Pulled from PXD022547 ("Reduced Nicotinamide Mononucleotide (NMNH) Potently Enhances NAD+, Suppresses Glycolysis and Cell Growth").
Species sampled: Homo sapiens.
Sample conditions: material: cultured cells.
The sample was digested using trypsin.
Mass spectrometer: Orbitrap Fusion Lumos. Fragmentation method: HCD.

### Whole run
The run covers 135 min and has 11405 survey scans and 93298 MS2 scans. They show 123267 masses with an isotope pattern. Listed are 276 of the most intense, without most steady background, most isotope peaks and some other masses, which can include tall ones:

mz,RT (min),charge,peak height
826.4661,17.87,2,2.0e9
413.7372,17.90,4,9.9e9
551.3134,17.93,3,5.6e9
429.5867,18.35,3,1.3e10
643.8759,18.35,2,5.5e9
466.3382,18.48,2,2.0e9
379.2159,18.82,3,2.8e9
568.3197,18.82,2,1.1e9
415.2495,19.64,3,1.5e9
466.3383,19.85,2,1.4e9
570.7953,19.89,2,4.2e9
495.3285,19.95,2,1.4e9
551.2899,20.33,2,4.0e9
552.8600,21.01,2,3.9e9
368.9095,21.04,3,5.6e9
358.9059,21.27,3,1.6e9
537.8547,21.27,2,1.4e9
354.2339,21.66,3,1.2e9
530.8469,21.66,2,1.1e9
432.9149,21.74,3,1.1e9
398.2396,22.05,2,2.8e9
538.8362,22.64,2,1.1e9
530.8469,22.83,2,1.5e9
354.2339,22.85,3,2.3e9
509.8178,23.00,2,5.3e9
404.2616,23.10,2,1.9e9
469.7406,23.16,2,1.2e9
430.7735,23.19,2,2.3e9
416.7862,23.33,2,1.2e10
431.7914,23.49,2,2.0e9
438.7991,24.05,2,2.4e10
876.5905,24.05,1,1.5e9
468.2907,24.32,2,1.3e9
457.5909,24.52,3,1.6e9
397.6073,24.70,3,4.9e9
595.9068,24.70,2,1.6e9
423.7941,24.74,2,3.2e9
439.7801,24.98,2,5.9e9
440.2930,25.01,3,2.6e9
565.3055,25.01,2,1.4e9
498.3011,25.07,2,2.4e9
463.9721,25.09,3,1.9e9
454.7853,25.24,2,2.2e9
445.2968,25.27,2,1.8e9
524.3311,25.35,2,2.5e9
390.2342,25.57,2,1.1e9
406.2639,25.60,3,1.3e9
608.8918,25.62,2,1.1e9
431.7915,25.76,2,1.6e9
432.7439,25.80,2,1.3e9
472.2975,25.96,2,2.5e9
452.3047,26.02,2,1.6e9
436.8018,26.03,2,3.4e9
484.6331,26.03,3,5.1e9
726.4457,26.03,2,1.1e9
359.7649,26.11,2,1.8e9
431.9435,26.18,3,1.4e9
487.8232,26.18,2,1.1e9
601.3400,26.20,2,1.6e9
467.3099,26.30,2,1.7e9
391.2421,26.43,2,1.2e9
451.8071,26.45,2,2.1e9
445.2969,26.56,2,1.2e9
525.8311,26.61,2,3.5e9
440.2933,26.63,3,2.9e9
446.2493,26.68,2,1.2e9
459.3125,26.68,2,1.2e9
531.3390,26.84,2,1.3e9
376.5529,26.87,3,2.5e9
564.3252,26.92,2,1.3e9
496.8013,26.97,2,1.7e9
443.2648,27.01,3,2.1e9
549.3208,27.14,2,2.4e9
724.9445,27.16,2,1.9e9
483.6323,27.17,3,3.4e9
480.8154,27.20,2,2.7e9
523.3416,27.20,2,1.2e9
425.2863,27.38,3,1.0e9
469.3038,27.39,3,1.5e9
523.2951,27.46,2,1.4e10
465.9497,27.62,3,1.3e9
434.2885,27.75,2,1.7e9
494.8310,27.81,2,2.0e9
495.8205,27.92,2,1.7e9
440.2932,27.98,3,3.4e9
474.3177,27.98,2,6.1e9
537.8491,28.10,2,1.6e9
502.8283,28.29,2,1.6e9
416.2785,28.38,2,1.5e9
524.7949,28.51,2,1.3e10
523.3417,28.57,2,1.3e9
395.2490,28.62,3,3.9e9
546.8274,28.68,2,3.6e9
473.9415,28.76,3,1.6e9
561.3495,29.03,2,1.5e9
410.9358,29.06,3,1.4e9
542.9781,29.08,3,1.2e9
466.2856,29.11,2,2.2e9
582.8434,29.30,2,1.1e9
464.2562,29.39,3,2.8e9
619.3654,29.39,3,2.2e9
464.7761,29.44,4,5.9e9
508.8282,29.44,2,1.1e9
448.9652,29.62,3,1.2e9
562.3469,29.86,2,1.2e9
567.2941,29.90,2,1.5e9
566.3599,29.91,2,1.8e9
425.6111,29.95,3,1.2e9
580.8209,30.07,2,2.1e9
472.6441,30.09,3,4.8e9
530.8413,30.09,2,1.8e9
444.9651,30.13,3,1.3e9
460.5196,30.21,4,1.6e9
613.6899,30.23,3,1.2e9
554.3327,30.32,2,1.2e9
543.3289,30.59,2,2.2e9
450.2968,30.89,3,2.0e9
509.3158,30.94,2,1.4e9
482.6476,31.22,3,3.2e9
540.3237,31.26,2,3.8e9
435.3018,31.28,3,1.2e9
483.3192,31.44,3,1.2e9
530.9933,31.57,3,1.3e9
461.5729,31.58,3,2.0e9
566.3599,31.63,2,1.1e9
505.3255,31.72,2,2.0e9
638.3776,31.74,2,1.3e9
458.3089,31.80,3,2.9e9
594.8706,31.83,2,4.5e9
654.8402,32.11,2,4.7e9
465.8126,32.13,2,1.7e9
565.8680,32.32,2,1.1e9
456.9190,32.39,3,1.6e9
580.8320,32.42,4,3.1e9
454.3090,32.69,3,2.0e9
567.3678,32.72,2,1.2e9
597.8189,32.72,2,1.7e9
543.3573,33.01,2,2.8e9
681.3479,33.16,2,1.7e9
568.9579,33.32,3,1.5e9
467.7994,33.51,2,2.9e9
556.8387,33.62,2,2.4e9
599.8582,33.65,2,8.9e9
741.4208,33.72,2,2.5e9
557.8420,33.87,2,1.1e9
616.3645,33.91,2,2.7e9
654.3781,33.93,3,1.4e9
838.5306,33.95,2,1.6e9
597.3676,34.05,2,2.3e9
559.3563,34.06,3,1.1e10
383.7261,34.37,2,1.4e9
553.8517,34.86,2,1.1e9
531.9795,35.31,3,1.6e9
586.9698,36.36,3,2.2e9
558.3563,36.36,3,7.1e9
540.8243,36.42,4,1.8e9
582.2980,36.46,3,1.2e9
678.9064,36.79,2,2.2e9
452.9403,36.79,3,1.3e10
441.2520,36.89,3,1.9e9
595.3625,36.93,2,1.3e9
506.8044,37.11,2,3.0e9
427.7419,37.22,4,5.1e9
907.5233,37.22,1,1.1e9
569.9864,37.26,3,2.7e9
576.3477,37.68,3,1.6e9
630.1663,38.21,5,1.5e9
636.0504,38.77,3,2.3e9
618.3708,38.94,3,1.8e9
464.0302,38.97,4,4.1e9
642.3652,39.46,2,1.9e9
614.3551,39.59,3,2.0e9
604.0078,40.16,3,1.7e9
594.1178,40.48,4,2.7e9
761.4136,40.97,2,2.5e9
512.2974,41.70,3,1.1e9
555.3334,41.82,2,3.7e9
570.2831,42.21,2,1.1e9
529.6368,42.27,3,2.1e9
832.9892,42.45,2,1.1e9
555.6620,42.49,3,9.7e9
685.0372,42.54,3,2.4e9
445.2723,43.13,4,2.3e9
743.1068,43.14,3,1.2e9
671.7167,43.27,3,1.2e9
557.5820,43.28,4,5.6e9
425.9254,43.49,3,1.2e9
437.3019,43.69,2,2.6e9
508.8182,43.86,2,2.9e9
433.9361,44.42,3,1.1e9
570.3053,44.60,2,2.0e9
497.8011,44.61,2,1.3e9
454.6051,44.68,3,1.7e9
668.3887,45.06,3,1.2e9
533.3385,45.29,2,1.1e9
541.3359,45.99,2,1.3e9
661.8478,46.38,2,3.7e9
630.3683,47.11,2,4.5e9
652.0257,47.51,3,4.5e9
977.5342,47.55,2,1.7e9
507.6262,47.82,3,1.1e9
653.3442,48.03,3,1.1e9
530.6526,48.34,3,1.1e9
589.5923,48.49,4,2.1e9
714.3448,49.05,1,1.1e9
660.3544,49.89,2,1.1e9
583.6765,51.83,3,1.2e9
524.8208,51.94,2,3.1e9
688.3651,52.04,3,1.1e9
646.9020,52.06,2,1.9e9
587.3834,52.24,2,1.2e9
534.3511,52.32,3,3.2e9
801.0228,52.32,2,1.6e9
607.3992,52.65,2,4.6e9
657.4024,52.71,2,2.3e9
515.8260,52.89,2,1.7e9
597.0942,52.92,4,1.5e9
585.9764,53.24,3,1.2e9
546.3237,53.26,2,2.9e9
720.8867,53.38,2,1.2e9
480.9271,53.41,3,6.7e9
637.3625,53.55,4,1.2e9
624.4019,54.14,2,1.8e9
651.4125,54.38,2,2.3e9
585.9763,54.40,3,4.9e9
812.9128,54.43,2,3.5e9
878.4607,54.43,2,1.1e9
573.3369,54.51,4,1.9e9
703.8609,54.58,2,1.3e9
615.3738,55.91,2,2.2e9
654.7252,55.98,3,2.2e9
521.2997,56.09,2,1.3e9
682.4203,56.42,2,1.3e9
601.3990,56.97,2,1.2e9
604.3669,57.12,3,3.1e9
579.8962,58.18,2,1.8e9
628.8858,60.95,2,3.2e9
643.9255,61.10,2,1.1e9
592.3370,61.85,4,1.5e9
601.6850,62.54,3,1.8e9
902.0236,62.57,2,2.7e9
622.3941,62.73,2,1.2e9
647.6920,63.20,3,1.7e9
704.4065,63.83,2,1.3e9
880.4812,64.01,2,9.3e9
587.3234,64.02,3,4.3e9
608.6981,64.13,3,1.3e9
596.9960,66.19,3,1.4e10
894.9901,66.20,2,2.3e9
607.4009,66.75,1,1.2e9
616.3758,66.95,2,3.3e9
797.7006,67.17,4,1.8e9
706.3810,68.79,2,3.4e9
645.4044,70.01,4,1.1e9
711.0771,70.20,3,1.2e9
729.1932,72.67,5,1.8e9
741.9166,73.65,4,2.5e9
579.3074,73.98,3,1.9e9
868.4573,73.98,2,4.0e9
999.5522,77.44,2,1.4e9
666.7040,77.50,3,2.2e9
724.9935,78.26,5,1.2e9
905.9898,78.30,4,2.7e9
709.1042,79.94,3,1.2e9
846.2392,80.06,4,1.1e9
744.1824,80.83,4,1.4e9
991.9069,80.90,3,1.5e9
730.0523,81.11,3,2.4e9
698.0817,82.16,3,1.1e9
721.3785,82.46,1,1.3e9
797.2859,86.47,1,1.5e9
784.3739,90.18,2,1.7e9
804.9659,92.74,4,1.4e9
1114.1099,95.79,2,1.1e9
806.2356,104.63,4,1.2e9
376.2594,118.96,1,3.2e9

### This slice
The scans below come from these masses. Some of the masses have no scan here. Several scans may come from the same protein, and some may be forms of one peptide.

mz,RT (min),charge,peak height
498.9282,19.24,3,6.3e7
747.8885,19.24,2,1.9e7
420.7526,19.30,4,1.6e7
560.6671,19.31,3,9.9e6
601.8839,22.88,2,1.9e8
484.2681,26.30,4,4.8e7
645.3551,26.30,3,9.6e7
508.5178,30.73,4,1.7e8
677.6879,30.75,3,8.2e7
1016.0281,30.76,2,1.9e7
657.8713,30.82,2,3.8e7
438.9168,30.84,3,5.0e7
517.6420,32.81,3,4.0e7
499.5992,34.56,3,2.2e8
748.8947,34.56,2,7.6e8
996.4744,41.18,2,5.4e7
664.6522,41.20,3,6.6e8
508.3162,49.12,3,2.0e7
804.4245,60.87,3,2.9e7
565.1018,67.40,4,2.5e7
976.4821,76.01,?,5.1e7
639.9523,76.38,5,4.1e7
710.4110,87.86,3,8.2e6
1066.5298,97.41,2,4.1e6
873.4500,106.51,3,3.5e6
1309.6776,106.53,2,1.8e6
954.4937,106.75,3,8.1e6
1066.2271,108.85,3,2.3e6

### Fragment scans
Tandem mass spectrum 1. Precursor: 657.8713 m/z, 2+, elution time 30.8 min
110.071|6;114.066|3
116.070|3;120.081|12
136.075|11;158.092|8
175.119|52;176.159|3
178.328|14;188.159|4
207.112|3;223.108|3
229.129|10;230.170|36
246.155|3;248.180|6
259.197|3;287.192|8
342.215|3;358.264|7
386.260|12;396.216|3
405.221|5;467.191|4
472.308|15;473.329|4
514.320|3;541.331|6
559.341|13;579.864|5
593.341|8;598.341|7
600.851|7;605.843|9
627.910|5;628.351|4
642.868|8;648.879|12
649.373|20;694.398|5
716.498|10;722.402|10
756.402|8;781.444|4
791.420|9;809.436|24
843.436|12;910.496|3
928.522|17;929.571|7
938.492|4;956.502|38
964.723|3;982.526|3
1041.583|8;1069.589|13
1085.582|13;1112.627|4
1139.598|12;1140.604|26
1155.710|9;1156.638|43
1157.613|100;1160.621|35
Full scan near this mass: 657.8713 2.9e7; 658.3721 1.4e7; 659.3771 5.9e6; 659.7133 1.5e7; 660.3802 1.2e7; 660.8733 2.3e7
Assignment: NK(tmt)SYSFIAR 0.99
Labelled peaks:
120.081,immonium F
136.075,immonium Y
158.092,y1-NH3
175.119,y1
229.129,y2-NH3
230.170,intact tag
246.155,y2
342.215,y3-NH3
396.216,b5-H2O²⁺
405.221,b5²⁺
472.308,b2
541.331,b3-H2O
559.341,b3
593.341,y5
600.851,y8²⁺
722.402,b4
756.402,y6
781.444,a5
791.420,b5-H2O
809.436,b5
843.436,y7
938.492,b6-H2O
956.502,b6
1069.589,b7

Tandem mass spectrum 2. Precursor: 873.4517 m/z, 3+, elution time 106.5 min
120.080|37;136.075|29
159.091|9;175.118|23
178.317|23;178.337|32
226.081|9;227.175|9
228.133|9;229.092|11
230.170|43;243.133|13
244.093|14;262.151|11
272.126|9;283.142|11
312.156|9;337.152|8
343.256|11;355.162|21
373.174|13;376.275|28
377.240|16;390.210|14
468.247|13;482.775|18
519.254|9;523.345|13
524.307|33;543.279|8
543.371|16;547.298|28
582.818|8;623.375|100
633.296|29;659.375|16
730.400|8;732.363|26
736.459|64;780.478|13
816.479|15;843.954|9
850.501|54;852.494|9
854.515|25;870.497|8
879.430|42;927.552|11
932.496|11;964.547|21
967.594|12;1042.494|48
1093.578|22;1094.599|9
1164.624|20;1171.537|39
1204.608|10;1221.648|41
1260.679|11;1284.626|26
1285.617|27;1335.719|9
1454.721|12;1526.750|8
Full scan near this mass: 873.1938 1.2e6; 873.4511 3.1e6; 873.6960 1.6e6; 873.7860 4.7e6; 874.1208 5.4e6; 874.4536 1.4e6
Assignment: (tmt)-FFVLNNEAGLLEYFVNEQSR 0.99
Labelled peaks:
120.080,immonium F
136.075,immonium Y
175.118,y1
226.081,internal NE-H2O
227.175,internal LL
228.133,internal LN
229.092,internal NN
230.170,intact tag
243.133,internal LE
244.093,internal NE
262.151,y2
377.240,b1
390.210,y3
519.254,y4
524.307,b2
623.375,b3
633.296,y5
732.363,y6
736.459,b4
850.501,b5
879.430,y7
964.547,b6
1042.494,y8
1093.578,b7
1164.624,b8
1171.537,y9
1204.608,b9-NH3
1221.648,b9
1284.626,y10
1454.721,y12

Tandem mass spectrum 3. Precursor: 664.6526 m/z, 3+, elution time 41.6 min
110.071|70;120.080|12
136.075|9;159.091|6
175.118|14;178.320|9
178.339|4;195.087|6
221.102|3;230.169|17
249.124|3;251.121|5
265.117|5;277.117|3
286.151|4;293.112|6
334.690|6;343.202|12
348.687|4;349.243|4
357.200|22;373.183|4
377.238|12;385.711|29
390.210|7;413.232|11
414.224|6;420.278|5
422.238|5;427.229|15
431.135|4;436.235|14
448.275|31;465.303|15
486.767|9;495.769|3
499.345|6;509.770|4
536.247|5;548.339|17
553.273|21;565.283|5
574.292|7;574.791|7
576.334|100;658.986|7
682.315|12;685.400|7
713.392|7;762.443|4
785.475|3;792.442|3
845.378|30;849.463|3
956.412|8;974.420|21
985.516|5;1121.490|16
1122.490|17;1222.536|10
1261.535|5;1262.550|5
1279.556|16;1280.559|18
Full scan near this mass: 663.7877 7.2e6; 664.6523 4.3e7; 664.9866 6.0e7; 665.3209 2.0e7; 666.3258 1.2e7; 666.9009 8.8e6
Assignment: (tmt)-FAQHGTFEYEYSQR 0.99
Labelled peaks:
110.071,immonium H
120.080,immonium F
136.075,immonium Y
175.118,y1
195.087,internal HG
230.169,intact tag
249.124,internal TF
265.117,internal EY-CO
277.117,internal FE
286.151,y2-NH3
293.112,internal EY
348.687,b4-NH3²⁺
349.243,a1
357.200,b4²⁺
373.183,y3-NH3
377.238,b1
385.711,b5²⁺
390.210,y3
420.278,a2
427.229,b6-H2O²⁺
436.235,b6²⁺
448.275,b2
509.770,b7²⁺
536.247,y4-NH3
548.339,a3
553.273,y4
565.283,b8-H2O²⁺
574.292,b8²⁺
574.791,b8²⁺+i
576.334,b3
682.315,y5
685.400,a4
713.392,b4
845.378,y6
956.412,y7-H2O
974.420,y7
1121.490,y8
1122.490,y8+i
1222.536,y9
1279.556,y10
1280.559,y10+i

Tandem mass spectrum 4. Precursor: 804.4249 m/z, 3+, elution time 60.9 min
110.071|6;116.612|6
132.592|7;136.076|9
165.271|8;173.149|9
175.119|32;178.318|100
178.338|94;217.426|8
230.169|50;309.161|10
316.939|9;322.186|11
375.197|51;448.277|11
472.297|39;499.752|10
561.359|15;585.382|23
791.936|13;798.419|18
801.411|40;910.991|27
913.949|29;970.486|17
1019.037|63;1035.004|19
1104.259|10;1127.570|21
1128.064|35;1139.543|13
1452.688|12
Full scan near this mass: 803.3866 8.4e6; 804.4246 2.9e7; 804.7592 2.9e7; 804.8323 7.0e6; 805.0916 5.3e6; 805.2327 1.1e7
Assignment: (tmt)-LEIPGSRLEQEEPLTDAER 0.90
Labelled peaks:
175.119,y1
230.169,intact tag
375.197,y3
472.297,b2
585.382,b3
798.419,prec-H2O³⁺
801.411,y7
910.991,b14²⁺
913.949,y16²⁺
970.486,y17²⁺
1019.037,b16²⁺
1035.004,y18²⁺

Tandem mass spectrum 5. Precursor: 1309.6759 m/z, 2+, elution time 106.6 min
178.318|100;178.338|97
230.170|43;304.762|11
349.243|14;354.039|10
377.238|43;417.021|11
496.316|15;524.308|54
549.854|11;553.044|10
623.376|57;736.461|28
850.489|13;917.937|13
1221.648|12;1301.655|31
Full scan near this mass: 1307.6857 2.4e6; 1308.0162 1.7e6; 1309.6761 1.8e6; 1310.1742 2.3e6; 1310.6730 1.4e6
The same neutral mass as scan 2, in a different charge state and at about the same time. Shared peaks include scan 2's b1, b2, b3, b4 and b9.
Assignment: (tmt)-FFVLNNEAGLLEYFVNEQSR 0.90
Labelled peaks:
230.170,intact tag
349.243,a1
377.238,b1
496.316,a2
524.308,b2
623.376,b3
736.461,b4
1221.648,b9

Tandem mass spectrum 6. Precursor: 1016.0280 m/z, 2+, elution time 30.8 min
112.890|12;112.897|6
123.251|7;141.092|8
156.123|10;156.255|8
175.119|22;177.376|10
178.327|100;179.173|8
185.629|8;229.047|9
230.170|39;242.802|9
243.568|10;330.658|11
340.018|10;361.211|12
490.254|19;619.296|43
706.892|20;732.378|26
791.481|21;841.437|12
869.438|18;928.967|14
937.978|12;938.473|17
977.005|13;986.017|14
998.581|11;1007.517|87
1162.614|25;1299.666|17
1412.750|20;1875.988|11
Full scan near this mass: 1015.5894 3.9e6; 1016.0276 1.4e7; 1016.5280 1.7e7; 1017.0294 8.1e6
Assignment: (tmt)-MEELHNQEMQK(tmt)R 0.99
Labelled peaks:
175.119,y1
230.170,intact tag
361.211,b1
490.254,b2
619.296,b3
706.892,y9²⁺
732.378,b4
791.481,y4
869.438,b5
928.967,b11²⁺
1007.517,prec-NH3²⁺
1162.614,y7
1299.666,y8
1412.750,y9

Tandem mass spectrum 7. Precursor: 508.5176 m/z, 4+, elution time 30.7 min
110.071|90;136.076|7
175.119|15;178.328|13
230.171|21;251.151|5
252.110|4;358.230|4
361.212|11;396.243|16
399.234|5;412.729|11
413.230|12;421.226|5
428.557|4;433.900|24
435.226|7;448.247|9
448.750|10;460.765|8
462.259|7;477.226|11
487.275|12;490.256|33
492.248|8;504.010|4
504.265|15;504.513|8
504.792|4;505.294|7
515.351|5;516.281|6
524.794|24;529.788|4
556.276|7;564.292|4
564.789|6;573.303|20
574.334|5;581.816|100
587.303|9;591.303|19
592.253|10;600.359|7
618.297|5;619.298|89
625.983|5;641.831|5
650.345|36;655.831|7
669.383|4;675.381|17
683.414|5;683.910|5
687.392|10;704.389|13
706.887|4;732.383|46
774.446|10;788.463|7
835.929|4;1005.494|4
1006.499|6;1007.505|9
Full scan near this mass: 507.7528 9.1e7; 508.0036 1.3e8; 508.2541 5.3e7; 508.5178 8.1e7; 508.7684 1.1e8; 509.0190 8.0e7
Same neutral mass as scan 6, in a different charge state and at about the same time. Recurring here: that scan's b1, b2, b3, b4, y1 and y9²⁺.
Assignment: (tmt)-MEELHNQEMQK(tmt)R 0.99
Labelled peaks:
110.071,immonium H
175.119,y1
230.171,intact tag
251.151,internal LH
252.110,internal HN
361.212,b1
396.243,y4²⁺
433.900,y8³⁺
435.226,b5²⁺
460.765,y5²⁺
462.259,a2
490.256,b2
492.248,b6²⁺
504.265,prec-NH3⁴⁺
504.513,prec-NH3⁴⁺+i
515.351,y2-NH3
516.281,y6-NH3²⁺
524.794,y6²⁺
556.276,b7²⁺
573.303,y7-NH3²⁺
581.816,y7²⁺
591.303,a3
619.298,b3
641.831,y8-NH3²⁺
650.345,y8²⁺
704.389,a4
706.887,y9²⁺
732.383,b4
774.446,y4-NH3
835.929,y11²⁺

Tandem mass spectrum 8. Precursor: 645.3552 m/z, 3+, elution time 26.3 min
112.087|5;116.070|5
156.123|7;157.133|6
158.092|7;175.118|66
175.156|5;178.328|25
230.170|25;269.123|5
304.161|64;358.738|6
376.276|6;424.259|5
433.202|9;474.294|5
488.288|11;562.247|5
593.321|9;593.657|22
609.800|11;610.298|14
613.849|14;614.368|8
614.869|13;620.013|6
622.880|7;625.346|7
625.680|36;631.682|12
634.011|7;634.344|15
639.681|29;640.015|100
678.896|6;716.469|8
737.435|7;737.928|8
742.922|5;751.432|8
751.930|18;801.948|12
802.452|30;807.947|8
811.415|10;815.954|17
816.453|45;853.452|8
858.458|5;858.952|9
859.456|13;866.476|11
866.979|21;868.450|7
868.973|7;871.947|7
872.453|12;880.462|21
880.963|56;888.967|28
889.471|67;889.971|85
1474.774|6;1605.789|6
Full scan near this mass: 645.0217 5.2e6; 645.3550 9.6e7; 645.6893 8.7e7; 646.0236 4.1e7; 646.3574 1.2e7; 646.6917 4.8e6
Assignment: (tmt)-K(tmt)EMQLRQEEER 0.99
Labelled peaks:
112.087,immonium R-NH3
158.092,y1-NH3
175.118,y1
230.170,intact tag
304.161,y2
358.738,b2²⁺
424.259,b3²⁺
433.202,y3
488.288,b4²⁺
562.247,y4
609.800,y9²⁺
610.298,y9²⁺+i
614.368,b6-NH3²⁺
622.880,b6²⁺
639.681,prec-NH3³⁺
716.469,b2
742.922,b8-NH3²⁺
751.432,b8²⁺
815.954,b9²⁺
880.462,b10²⁺

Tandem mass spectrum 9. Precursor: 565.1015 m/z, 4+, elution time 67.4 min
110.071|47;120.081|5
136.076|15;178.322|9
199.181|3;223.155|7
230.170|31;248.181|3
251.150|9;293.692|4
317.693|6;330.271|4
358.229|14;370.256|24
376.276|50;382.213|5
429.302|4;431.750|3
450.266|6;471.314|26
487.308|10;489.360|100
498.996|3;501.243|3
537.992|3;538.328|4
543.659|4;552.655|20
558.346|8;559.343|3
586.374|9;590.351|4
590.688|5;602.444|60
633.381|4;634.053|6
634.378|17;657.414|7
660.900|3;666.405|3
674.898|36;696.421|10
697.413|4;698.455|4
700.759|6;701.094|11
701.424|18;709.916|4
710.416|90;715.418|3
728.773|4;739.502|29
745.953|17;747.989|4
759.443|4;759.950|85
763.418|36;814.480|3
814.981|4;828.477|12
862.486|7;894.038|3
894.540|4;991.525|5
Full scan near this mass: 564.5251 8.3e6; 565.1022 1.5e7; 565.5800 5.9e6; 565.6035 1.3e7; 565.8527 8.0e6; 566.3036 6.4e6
Assignment: (tmt)-QIYEVEK(tmt)AVHLLK(tmt) 0.99
Labelled peaks:
110.071,immonium H
136.076,immonium Y
223.155,internal HL-CO
230.170,intact tag
251.150,internal HL
358.229,b1
370.256,y4²⁺
376.276,y1
429.302,internal K(tmt)A
471.314,b2
487.308,internal EK(tmt)
489.360,y2
498.996,y9³⁺
552.655,b10³⁺
558.346,internal EK(tmt)A
586.374,internal VEK(tmt)
590.351,b11³⁺
590.688,b11³⁺+i
602.444,y3
634.053,y12³⁺
634.378,b3
657.414,internal VEK(tmt)A
674.898,b7²⁺
698.455,y8²⁺
710.416,b8²⁺
715.418,internal EVEK(tmt)
739.502,y4
747.989,y9²⁺
759.950,b9²⁺
763.418,b4
828.477,b10²⁺
862.486,b5
894.038,y11²⁺
894.540,y11²⁺+i
991.525,b6

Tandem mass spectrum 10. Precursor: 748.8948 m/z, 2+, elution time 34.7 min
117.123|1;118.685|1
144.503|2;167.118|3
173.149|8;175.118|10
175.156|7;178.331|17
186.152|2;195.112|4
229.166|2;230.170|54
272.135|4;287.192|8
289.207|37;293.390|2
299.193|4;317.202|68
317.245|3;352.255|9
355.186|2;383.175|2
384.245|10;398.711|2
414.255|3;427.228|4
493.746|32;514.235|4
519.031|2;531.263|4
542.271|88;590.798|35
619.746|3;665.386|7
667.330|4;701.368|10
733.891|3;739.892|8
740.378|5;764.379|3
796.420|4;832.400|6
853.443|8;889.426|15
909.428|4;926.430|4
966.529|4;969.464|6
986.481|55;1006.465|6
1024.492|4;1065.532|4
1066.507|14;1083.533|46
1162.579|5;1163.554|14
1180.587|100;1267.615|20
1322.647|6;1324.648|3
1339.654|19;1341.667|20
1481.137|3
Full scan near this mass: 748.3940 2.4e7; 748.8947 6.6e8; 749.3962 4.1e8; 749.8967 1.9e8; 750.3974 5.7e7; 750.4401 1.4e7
Assignment: (tmt)-SPPPGMGLNQNR 0.99
Labelled peaks:
167.118,internal PP-CO
175.118,y1
195.112,internal PP
230.170,intact tag
272.135,y2-NH3
289.207,a1
317.202,b1
383.175,internal PPGM
414.255,b2
493.746,y9²⁺
514.235,y4-NH3
531.263,y4
542.271,y10²⁺
590.798,y11²⁺
665.386,b5
701.368,y6
739.892,prec-H2O²⁺
740.378,prec-NH3²⁺
796.420,b6
832.400,y7
853.443,b7
889.426,y8
966.529,b8
969.464,y9-NH3
986.481,y9
1066.507,y10-NH3
1083.533,y10
1163.554,y11-NH3
1180.587,y11

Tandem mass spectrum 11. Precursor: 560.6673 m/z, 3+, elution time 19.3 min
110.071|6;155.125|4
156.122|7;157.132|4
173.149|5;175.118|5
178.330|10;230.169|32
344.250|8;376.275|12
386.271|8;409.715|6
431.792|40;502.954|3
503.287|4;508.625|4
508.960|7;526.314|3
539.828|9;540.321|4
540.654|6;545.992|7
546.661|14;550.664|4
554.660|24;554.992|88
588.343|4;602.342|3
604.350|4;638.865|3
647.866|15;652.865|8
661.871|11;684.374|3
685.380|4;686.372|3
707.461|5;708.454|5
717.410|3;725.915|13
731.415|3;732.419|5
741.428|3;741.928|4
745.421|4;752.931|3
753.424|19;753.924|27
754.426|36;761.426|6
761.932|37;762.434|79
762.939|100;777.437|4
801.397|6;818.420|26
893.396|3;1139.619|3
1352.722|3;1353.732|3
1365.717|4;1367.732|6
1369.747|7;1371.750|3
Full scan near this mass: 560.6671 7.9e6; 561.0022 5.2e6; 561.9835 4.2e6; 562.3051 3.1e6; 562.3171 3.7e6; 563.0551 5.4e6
Assignment: (tmt)-RSETDK(tmt)EK(tmt) 0.99
Labelled peaks:
230.169,intact tag
376.275,y1
386.271,b1
409.715,b5²⁺
431.792,y3²⁺
539.828,y5²⁺
554.660,prec-H2O³⁺
554.992,prec-NH3³⁺
588.343,b6²⁺
602.342,b3
604.350,y6²⁺
638.865,y7-H2O²⁺
647.866,y7²⁺
652.865,b7²⁺
685.380,b4-H2O
686.372,b4-NH3
801.397,b5-NH3
818.420,b5

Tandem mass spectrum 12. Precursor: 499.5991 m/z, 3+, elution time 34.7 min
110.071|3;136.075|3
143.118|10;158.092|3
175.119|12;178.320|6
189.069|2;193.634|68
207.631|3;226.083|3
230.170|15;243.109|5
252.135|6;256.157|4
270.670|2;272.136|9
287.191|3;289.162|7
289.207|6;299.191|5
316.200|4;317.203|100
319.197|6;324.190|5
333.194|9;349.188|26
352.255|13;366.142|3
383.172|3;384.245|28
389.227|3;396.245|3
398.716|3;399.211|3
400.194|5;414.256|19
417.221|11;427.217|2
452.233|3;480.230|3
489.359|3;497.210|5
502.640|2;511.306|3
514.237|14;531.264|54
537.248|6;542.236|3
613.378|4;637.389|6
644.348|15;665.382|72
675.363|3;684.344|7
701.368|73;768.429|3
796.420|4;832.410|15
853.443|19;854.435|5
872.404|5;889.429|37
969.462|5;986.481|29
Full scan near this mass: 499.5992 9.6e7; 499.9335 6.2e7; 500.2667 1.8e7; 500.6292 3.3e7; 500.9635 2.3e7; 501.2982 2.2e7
The same neutral mass as scan 10, at another charge and at about the same time. Shared peaks include scan 10's b6, b7, y1, y4, y6, y7, y8 and y9.
Assignment: (tmt)-SPPPGMGLNQNR 0.99
Labelled peaks:
158.092,y1-NH3
175.119,y1
189.069,internal GM
230.170,intact tag
243.109,internal NQ
252.135,internal PPG
272.136,y2-NH3
289.162,y2
289.207,a1
317.203,b1
349.188,internal PPPG
383.172,internal PPGM
396.245,b2-H2O
399.211,y3-H2O
400.194,y3-NH3
414.256,b2
417.221,y3
480.230,internal PPPGM
511.306,b3
514.237,y4-NH3
531.264,y4
537.248,internal PPPGMG
637.389,a5
644.348,y5
665.382,b5
684.344,y6-NH3
701.368,y6
768.429,a6
796.420,b6
832.410,y7
853.443,b7
872.404,y8-NH3
889.429,y8
969.462,y9-NH3
986.481,y9

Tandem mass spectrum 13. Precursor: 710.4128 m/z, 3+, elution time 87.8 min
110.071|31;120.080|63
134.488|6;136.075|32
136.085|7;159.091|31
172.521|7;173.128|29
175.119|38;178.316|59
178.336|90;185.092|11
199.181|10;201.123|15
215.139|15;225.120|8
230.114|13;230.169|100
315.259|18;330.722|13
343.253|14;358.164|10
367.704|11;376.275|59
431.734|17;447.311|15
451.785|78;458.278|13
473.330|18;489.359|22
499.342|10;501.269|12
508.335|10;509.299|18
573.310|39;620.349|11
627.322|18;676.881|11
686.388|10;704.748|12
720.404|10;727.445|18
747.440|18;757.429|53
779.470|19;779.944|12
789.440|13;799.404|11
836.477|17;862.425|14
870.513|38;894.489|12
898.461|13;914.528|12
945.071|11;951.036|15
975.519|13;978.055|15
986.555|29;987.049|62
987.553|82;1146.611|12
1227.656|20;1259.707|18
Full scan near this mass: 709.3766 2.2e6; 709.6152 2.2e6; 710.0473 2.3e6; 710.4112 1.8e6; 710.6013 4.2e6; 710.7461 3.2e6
Assignment: (tmt)-LDDLALLEDLEK(tmt)QR 0.99
Labelled peaks:
175.119,y1
230.169,intact tag
315.259,a1
330.722,y3²⁺
343.253,b1
451.785,y5²⁺
458.278,b2
509.299,y6²⁺
573.310,b3
686.388,b4
704.748,prec-NH3³⁺
757.429,b5
836.477,y12²⁺
870.513,b6
978.055,b13²⁺
1146.611,y7
1227.656,b9
1259.707,y8

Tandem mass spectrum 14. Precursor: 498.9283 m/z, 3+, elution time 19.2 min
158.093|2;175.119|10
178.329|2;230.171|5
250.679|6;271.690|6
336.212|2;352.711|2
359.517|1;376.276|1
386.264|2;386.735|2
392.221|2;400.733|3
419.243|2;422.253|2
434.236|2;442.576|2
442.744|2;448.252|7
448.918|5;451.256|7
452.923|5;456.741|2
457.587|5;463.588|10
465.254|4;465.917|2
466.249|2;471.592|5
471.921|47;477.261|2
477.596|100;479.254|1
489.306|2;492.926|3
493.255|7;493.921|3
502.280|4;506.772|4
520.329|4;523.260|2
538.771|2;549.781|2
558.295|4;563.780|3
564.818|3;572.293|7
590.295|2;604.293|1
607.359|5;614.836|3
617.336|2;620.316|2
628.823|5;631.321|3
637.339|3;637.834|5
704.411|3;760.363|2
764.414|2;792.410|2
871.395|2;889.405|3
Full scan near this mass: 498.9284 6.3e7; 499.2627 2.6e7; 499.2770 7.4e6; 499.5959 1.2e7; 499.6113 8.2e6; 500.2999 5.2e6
Assignment: (tmt)-RREEEM(ox)MIR 0.90
Labelled peaks:
158.093,y1-NH3
175.119,y1
230.171,intact tag
271.690,b2²⁺
336.212,b3²⁺
392.221,b4-NH3²⁺
400.733,b4²⁺
419.243,y3
456.741,b5-NH3²⁺
465.254,b5²⁺
477.596,prec-CH4SO³⁺
492.926,prec-H2O³⁺
493.255,prec-NH3³⁺
502.280,y4-CH4SO
538.771,b6²⁺
604.293,b7²⁺
631.321,y5-CH4SO
760.363,y6-CH4SO
889.405,y7-CH4SO

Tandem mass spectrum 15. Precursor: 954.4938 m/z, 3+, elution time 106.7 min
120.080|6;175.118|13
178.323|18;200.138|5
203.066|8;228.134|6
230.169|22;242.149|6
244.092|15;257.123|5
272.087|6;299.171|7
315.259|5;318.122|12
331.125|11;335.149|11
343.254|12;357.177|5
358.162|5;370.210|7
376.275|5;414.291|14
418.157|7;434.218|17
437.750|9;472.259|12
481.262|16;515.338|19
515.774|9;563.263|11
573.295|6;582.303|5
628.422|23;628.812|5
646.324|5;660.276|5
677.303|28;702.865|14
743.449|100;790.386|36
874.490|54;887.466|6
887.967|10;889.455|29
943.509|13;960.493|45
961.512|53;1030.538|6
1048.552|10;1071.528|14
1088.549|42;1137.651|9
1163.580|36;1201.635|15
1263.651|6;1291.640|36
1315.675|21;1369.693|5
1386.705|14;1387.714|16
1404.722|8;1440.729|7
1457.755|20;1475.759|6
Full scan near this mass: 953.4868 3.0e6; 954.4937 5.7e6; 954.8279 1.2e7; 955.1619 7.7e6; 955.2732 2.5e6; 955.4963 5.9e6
Assignment: (tmt)-IATLDMSSDQIAANLQAVINEVC(cam)R 0.99
Labelled peaks:
175.118,y1
200.138,internal NL-CO
203.066,internal SD
228.134,internal NL
230.169,intact tag
242.149,internal QI
244.092,internal DQ
257.123,internal AAN
299.171,internal ANL
315.259,a1
318.122,y2-NH3
331.125,internal SDQ
335.149,y2
343.254,b1
357.177,internal DQI
370.210,internal IAAN
414.291,b2
418.157,internal SSDQ
434.218,y3
515.338,b3
563.263,y4
628.422,b4
660.276,y5-NH3
677.303,y5
743.449,b5
790.386,y6
874.490,b6
889.455,y7
943.509,b7-H2O
960.493,y8
1030.538,b8-H2O
1048.552,b8
1071.528,y9-NH3
1088.549,y9
1163.580,b9
1201.635,y10
1263.651,a10
1291.640,b10
1315.675,y11
1369.693,y12-NH3
1386.705,y12
1387.714,y12+i
1404.722,b11
1440.729,y13-NH3
1457.755,y13
1475.759,b12

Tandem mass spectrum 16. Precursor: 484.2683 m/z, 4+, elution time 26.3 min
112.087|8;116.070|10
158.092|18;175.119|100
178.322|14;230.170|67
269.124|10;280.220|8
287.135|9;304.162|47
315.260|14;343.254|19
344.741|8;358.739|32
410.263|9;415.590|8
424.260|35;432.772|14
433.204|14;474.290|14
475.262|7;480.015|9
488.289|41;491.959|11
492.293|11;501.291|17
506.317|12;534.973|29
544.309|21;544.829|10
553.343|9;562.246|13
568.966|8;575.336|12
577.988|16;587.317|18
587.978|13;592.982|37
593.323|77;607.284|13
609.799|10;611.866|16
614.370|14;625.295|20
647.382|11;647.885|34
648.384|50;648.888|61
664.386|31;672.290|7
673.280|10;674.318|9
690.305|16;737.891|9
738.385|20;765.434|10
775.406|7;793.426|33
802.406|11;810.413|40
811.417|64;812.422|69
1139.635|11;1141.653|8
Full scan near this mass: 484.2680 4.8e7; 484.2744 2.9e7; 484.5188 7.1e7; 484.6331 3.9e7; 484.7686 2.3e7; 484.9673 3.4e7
The same neutral mass as scan 8, at another charge and at about the same time. The peaks in common include scan 8's b2²⁺, b3²⁺, b4²⁺, y1, y2, y3, y4 and y9²⁺.
Assignment: (tmt)-K(tmt)EMQLRQEEER 0.99
Labelled peaks:
112.087,immonium R-NH3
158.092,y1-NH3
175.119,y1
230.170,intact tag
287.135,y2-NH3
304.162,y2
358.739,b2²⁺
415.590,b6³⁺
424.260,b3²⁺
433.204,y3
480.015,prec-NH3⁴⁺
488.289,b4²⁺
501.291,b8³⁺
544.309,b9³⁺
544.829,b5²⁺
562.246,y4
587.317,b10³⁺
609.799,y9²⁺
614.370,b6-NH3²⁺
672.290,y5-H2O
673.280,y5-NH3
674.318,y10²⁺
690.305,y5

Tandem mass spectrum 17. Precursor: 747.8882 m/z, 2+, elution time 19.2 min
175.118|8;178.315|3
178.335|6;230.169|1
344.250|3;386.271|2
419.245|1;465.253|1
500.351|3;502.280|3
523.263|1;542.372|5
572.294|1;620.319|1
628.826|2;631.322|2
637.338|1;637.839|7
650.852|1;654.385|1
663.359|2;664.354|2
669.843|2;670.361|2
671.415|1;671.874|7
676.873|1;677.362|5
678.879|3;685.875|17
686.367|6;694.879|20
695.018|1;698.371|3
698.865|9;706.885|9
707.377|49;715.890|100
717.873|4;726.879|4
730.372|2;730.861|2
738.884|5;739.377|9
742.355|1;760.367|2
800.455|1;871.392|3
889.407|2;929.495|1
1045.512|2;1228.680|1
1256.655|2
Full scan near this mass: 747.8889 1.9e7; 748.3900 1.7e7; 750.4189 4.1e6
Same neutral mass as scan 14, at another charge and at about the same time. Recurring here: scan 14's b5²⁺, y1 and y3.
Assignment: (tmt)-RREEEM(ox)MIR 0.80; else (tmt)-RREEEMM(ox)IR 0.05
The doubt is over which residue is modified.
Labelled peaks for the leading candidate:
175.118,y1
230.169,intact tag
386.271,b1
419.245,y3
465.253,b5²⁺
502.280,y4-CH4SO
542.372,b2
631.322,y5-CH4SO
654.385,b3-NH3
671.415,b3
715.890,prec-CH4SO²⁺
738.884,prec-H2O²⁺
739.377,prec-NH3²⁺
760.367,y6-CH4SO
800.455,b4
889.407,y7-CH4SO
929.495,b5
1045.512,y8-CH4SO
1256.655,b8-CH4SO

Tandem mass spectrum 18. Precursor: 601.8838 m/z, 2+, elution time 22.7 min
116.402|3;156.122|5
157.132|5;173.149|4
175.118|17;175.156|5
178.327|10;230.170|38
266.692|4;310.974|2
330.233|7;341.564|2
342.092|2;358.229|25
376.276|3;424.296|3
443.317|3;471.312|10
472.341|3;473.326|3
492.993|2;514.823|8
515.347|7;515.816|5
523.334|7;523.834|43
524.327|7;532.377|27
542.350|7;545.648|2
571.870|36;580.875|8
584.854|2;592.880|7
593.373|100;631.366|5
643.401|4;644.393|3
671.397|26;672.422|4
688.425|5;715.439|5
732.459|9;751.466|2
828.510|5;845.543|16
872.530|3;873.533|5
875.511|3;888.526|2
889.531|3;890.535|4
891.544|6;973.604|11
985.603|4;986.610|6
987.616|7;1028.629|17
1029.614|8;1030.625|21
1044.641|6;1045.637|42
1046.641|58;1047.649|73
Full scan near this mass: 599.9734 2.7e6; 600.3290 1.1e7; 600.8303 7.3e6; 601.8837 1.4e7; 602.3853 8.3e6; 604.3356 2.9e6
Assignment: not identified

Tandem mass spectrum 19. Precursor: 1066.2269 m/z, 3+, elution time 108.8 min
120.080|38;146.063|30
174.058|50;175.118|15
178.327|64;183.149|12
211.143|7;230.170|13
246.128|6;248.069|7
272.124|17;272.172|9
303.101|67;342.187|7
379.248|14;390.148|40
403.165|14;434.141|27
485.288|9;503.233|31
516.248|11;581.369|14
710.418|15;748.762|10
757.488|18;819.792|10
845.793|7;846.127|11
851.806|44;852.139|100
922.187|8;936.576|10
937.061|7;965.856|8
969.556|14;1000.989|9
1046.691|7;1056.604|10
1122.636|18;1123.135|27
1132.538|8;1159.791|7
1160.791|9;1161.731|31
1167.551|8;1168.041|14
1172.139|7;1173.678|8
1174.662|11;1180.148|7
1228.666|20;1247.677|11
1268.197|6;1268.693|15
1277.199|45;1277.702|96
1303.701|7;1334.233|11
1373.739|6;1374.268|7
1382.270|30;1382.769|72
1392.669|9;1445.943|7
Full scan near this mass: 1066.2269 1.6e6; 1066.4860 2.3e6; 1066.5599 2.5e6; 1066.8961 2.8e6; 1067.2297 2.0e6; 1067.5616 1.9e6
Assignment: (ac)-MEMPLPPDDQELRNVIDK(tmt)LAQFVAR 0.90
Labelled peaks:
120.080,immonium F
146.063,a1
174.058,b1
175.118,y1
230.170,intact tag
303.101,b2
342.187,internal MPL
434.141,b3
581.369,y8²⁺
936.576,y14²⁺
1056.604,y16-NH3²⁺
1122.636,y17²⁺
1123.135,y17²⁺+i
1161.731,y8
1180.148,y18²⁺
1228.666,y19²⁺
1268.197,y20-H2O²⁺
1268.693,y20-NH3²⁺
1277.199,y20²⁺
1277.702,y20²⁺+i
1382.270,y22²⁺
1382.769,y22²⁺+i

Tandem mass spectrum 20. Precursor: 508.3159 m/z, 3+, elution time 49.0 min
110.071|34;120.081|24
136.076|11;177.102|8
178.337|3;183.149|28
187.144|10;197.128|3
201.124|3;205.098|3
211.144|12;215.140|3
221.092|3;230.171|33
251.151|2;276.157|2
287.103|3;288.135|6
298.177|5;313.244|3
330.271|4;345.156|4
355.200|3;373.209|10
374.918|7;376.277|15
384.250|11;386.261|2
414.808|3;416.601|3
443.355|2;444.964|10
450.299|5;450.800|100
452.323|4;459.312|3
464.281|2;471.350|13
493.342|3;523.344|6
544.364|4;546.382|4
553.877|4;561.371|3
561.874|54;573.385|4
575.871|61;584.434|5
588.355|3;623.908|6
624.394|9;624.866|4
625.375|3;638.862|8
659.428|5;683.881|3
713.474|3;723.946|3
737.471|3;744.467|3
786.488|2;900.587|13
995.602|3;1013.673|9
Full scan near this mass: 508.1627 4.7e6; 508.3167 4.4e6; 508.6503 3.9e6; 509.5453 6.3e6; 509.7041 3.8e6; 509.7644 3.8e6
Assignment: (tmt)-VK(tmt)VDLHPLSG 0.90
Labelled peaks:
110.071,immonium H
230.171,intact tag
276.157,y3
298.177,internal PLS
355.200,y4-H2O
373.209,y4
450.800,b4²⁺
575.871,b6²⁺
624.394,b7²⁺
900.587,b4
1013.673,b5

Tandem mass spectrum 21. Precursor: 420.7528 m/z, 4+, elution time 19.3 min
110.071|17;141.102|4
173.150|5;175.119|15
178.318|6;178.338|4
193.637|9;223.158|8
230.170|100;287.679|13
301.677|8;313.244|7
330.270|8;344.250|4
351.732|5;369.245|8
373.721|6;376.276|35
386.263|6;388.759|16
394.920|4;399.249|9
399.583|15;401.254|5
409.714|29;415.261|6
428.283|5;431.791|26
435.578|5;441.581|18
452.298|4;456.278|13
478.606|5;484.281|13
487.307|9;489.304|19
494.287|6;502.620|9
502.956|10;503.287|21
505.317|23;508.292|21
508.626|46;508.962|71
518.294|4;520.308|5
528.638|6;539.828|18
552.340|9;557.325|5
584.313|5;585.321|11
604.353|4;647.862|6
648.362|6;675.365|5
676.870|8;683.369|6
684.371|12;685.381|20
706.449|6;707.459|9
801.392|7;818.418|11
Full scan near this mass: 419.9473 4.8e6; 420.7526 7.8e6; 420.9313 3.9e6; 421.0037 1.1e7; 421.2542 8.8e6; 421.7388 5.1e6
Same neutral mass as scan 11, at another charge and at about the same time. Shared peaks include scan 11's b5, b5²⁺, y1, y3²⁺, y5²⁺, y6²⁺ and y7²⁺.
Assignment: (tmt)-RSETDK(tmt)EK(tmt) 0.99
Labelled peaks:
193.637,b1²⁺
230.170,intact tag
301.677,b3²⁺
376.276,y1
409.714,b5²⁺
431.791,y3²⁺
435.578,b7³⁺
456.278,b2-NH3
487.307,y2-H2O
489.304,y4²⁺
505.317,y2
539.828,y5²⁺
585.321,b3-NH3
604.353,y6²⁺
647.862,y7²⁺
648.362,y7²⁺+i
685.381,b4-H2O
801.392,b5-NH3
818.418,b5

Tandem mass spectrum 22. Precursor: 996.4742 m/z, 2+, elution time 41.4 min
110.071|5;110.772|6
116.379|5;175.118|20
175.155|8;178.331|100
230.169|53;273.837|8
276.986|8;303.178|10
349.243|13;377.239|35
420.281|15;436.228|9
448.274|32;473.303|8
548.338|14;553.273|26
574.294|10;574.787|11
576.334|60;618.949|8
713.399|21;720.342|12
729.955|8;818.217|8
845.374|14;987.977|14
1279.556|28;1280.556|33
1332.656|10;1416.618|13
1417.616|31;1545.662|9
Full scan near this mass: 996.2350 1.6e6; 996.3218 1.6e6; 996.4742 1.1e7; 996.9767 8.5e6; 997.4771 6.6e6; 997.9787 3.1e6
The same neutral mass as scan 3, in a different charge state and at about the same time. Shared peaks include scan 3's b2, b3, b4, b8²⁺, y1, y4, y6 and y10.
Assignment: (tmt)-FAQHGTFEYEYSQR 0.99
Labelled peaks:
110.071,immonium H
175.118,y1
230.169,intact tag
303.178,y2
349.243,a1
377.239,b1
420.281,a2
448.274,b2
548.338,a3
553.273,y4
574.294,b8²⁺
576.334,b3
713.399,b4
720.342,b10²⁺
845.374,y6
987.977,prec-NH3²⁺
1279.556,y10
1280.556,y10+i
1416.618,y11

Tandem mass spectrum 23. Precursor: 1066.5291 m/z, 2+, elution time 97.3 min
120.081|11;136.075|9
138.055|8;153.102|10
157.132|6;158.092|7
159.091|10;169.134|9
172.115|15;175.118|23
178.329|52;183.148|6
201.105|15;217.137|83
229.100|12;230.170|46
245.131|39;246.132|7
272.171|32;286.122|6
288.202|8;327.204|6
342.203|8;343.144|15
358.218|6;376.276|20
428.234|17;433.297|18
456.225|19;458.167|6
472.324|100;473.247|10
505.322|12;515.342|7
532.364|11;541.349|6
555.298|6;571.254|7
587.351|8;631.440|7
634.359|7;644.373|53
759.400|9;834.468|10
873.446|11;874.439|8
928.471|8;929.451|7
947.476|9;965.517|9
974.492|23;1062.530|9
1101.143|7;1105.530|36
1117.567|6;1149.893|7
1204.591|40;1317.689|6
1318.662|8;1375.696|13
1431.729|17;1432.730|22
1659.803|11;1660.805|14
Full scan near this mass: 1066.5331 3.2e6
Assignment: no reliable match

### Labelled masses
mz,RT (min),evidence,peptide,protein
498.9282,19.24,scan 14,(tmt)-RREEEM(ox)MIR,SFPQ
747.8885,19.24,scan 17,(tmt)-RREEEM(ox)MIR (site uncertain),SFPQ
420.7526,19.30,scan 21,(tmt)-RSETDK(tmt)EK(tmt),PRP4K
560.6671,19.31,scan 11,(tmt)-RSETDK(tmt)EK(tmt),PRP4K
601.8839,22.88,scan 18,unlabelled,-
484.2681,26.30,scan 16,(tmt)-K(tmt)EMQLRQEEER,SFPQ
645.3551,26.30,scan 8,(tmt)-K(tmt)EMQLRQEEER,SFPQ
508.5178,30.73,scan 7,(tmt)-MEELHNQEMQK(tmt)R,SFPQ
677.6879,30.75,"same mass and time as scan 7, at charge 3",(tmt)-MEELHNQEMQK(tmt)R,SFPQ
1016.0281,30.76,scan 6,(tmt)-MEELHNQEMQK(tmt)R,SFPQ
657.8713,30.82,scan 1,NK(tmt)SYSFIAR,CHERP
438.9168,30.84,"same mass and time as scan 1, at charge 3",NK(tmt)SYSFIAR,CHERP
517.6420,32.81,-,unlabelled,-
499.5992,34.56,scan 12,(tmt)-SPPPGMGLNQNR,SFPQ
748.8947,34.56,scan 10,(tmt)-SPPPGMGLNQNR,SFPQ
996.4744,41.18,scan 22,(tmt)-FAQHGTFEYEYSQR,SFPQ
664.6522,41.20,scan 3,(tmt)-FAQHGTFEYEYSQR,SFPQ
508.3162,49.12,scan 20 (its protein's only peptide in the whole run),(tmt)-VK(tmt)VDLHPLSG,SPRYD3 (rests on one peptide)
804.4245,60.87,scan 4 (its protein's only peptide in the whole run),(tmt)-LEIPGSRLEQEEPLTDAER,TJAP1 (rests on one peptide)
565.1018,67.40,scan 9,(tmt)-QIYEVEK(tmt)AVHLLK(tmt),MRPL1
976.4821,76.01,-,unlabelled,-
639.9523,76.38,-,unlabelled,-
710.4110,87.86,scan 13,(tmt)-LDDLALLEDLEK(tmt)QR,PRP4K
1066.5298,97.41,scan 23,unlabelled,-
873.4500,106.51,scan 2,(tmt)-FFVLNNEAGLLEYFVNEQSR,OSBPL11
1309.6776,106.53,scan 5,(tmt)-FFVLNNEAGLLEYFVNEQSR,OSBPL11
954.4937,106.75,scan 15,(tmt)-IATLDMSSDQIAANLQAVINEVC(cam)R,MRPL1
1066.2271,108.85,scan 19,(ac)-MEMPLPPDDQELRNVIDK(tmt)LAQFVAR,CHERP

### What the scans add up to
- Scans 1 and 19: 2 peptides of Calcium homeostasis endoplasmic reticulum protein (CHERP, Q8IWX8). These scans cover residues 1-25 and 900-908 of its 916 residues.
- Scans 3, 6, 7, 8, 10, 12, 14, 16, 17 and 22: 5 peptides of Splicing factor, proline- and glutamine-rich (SFPQ, P23246). These scans cover residues 33-44, 480-493, 549-571 and 573-581 of its 707 residues.
- Scans 9 and 15: 2 peptides of Large ribosomal subunit protein uL1m (MRPL1, Q9BYD6). These scans cover residues 95-107 and 257-280 of its 325 residues.
- Scans 11, 13 and 21: 2 peptides of Serine/threonine-protein kinase PRP4 homolog (PRP4K, Q13523). These scans cover residues 100-113 and 316-323 of its 1007 residues.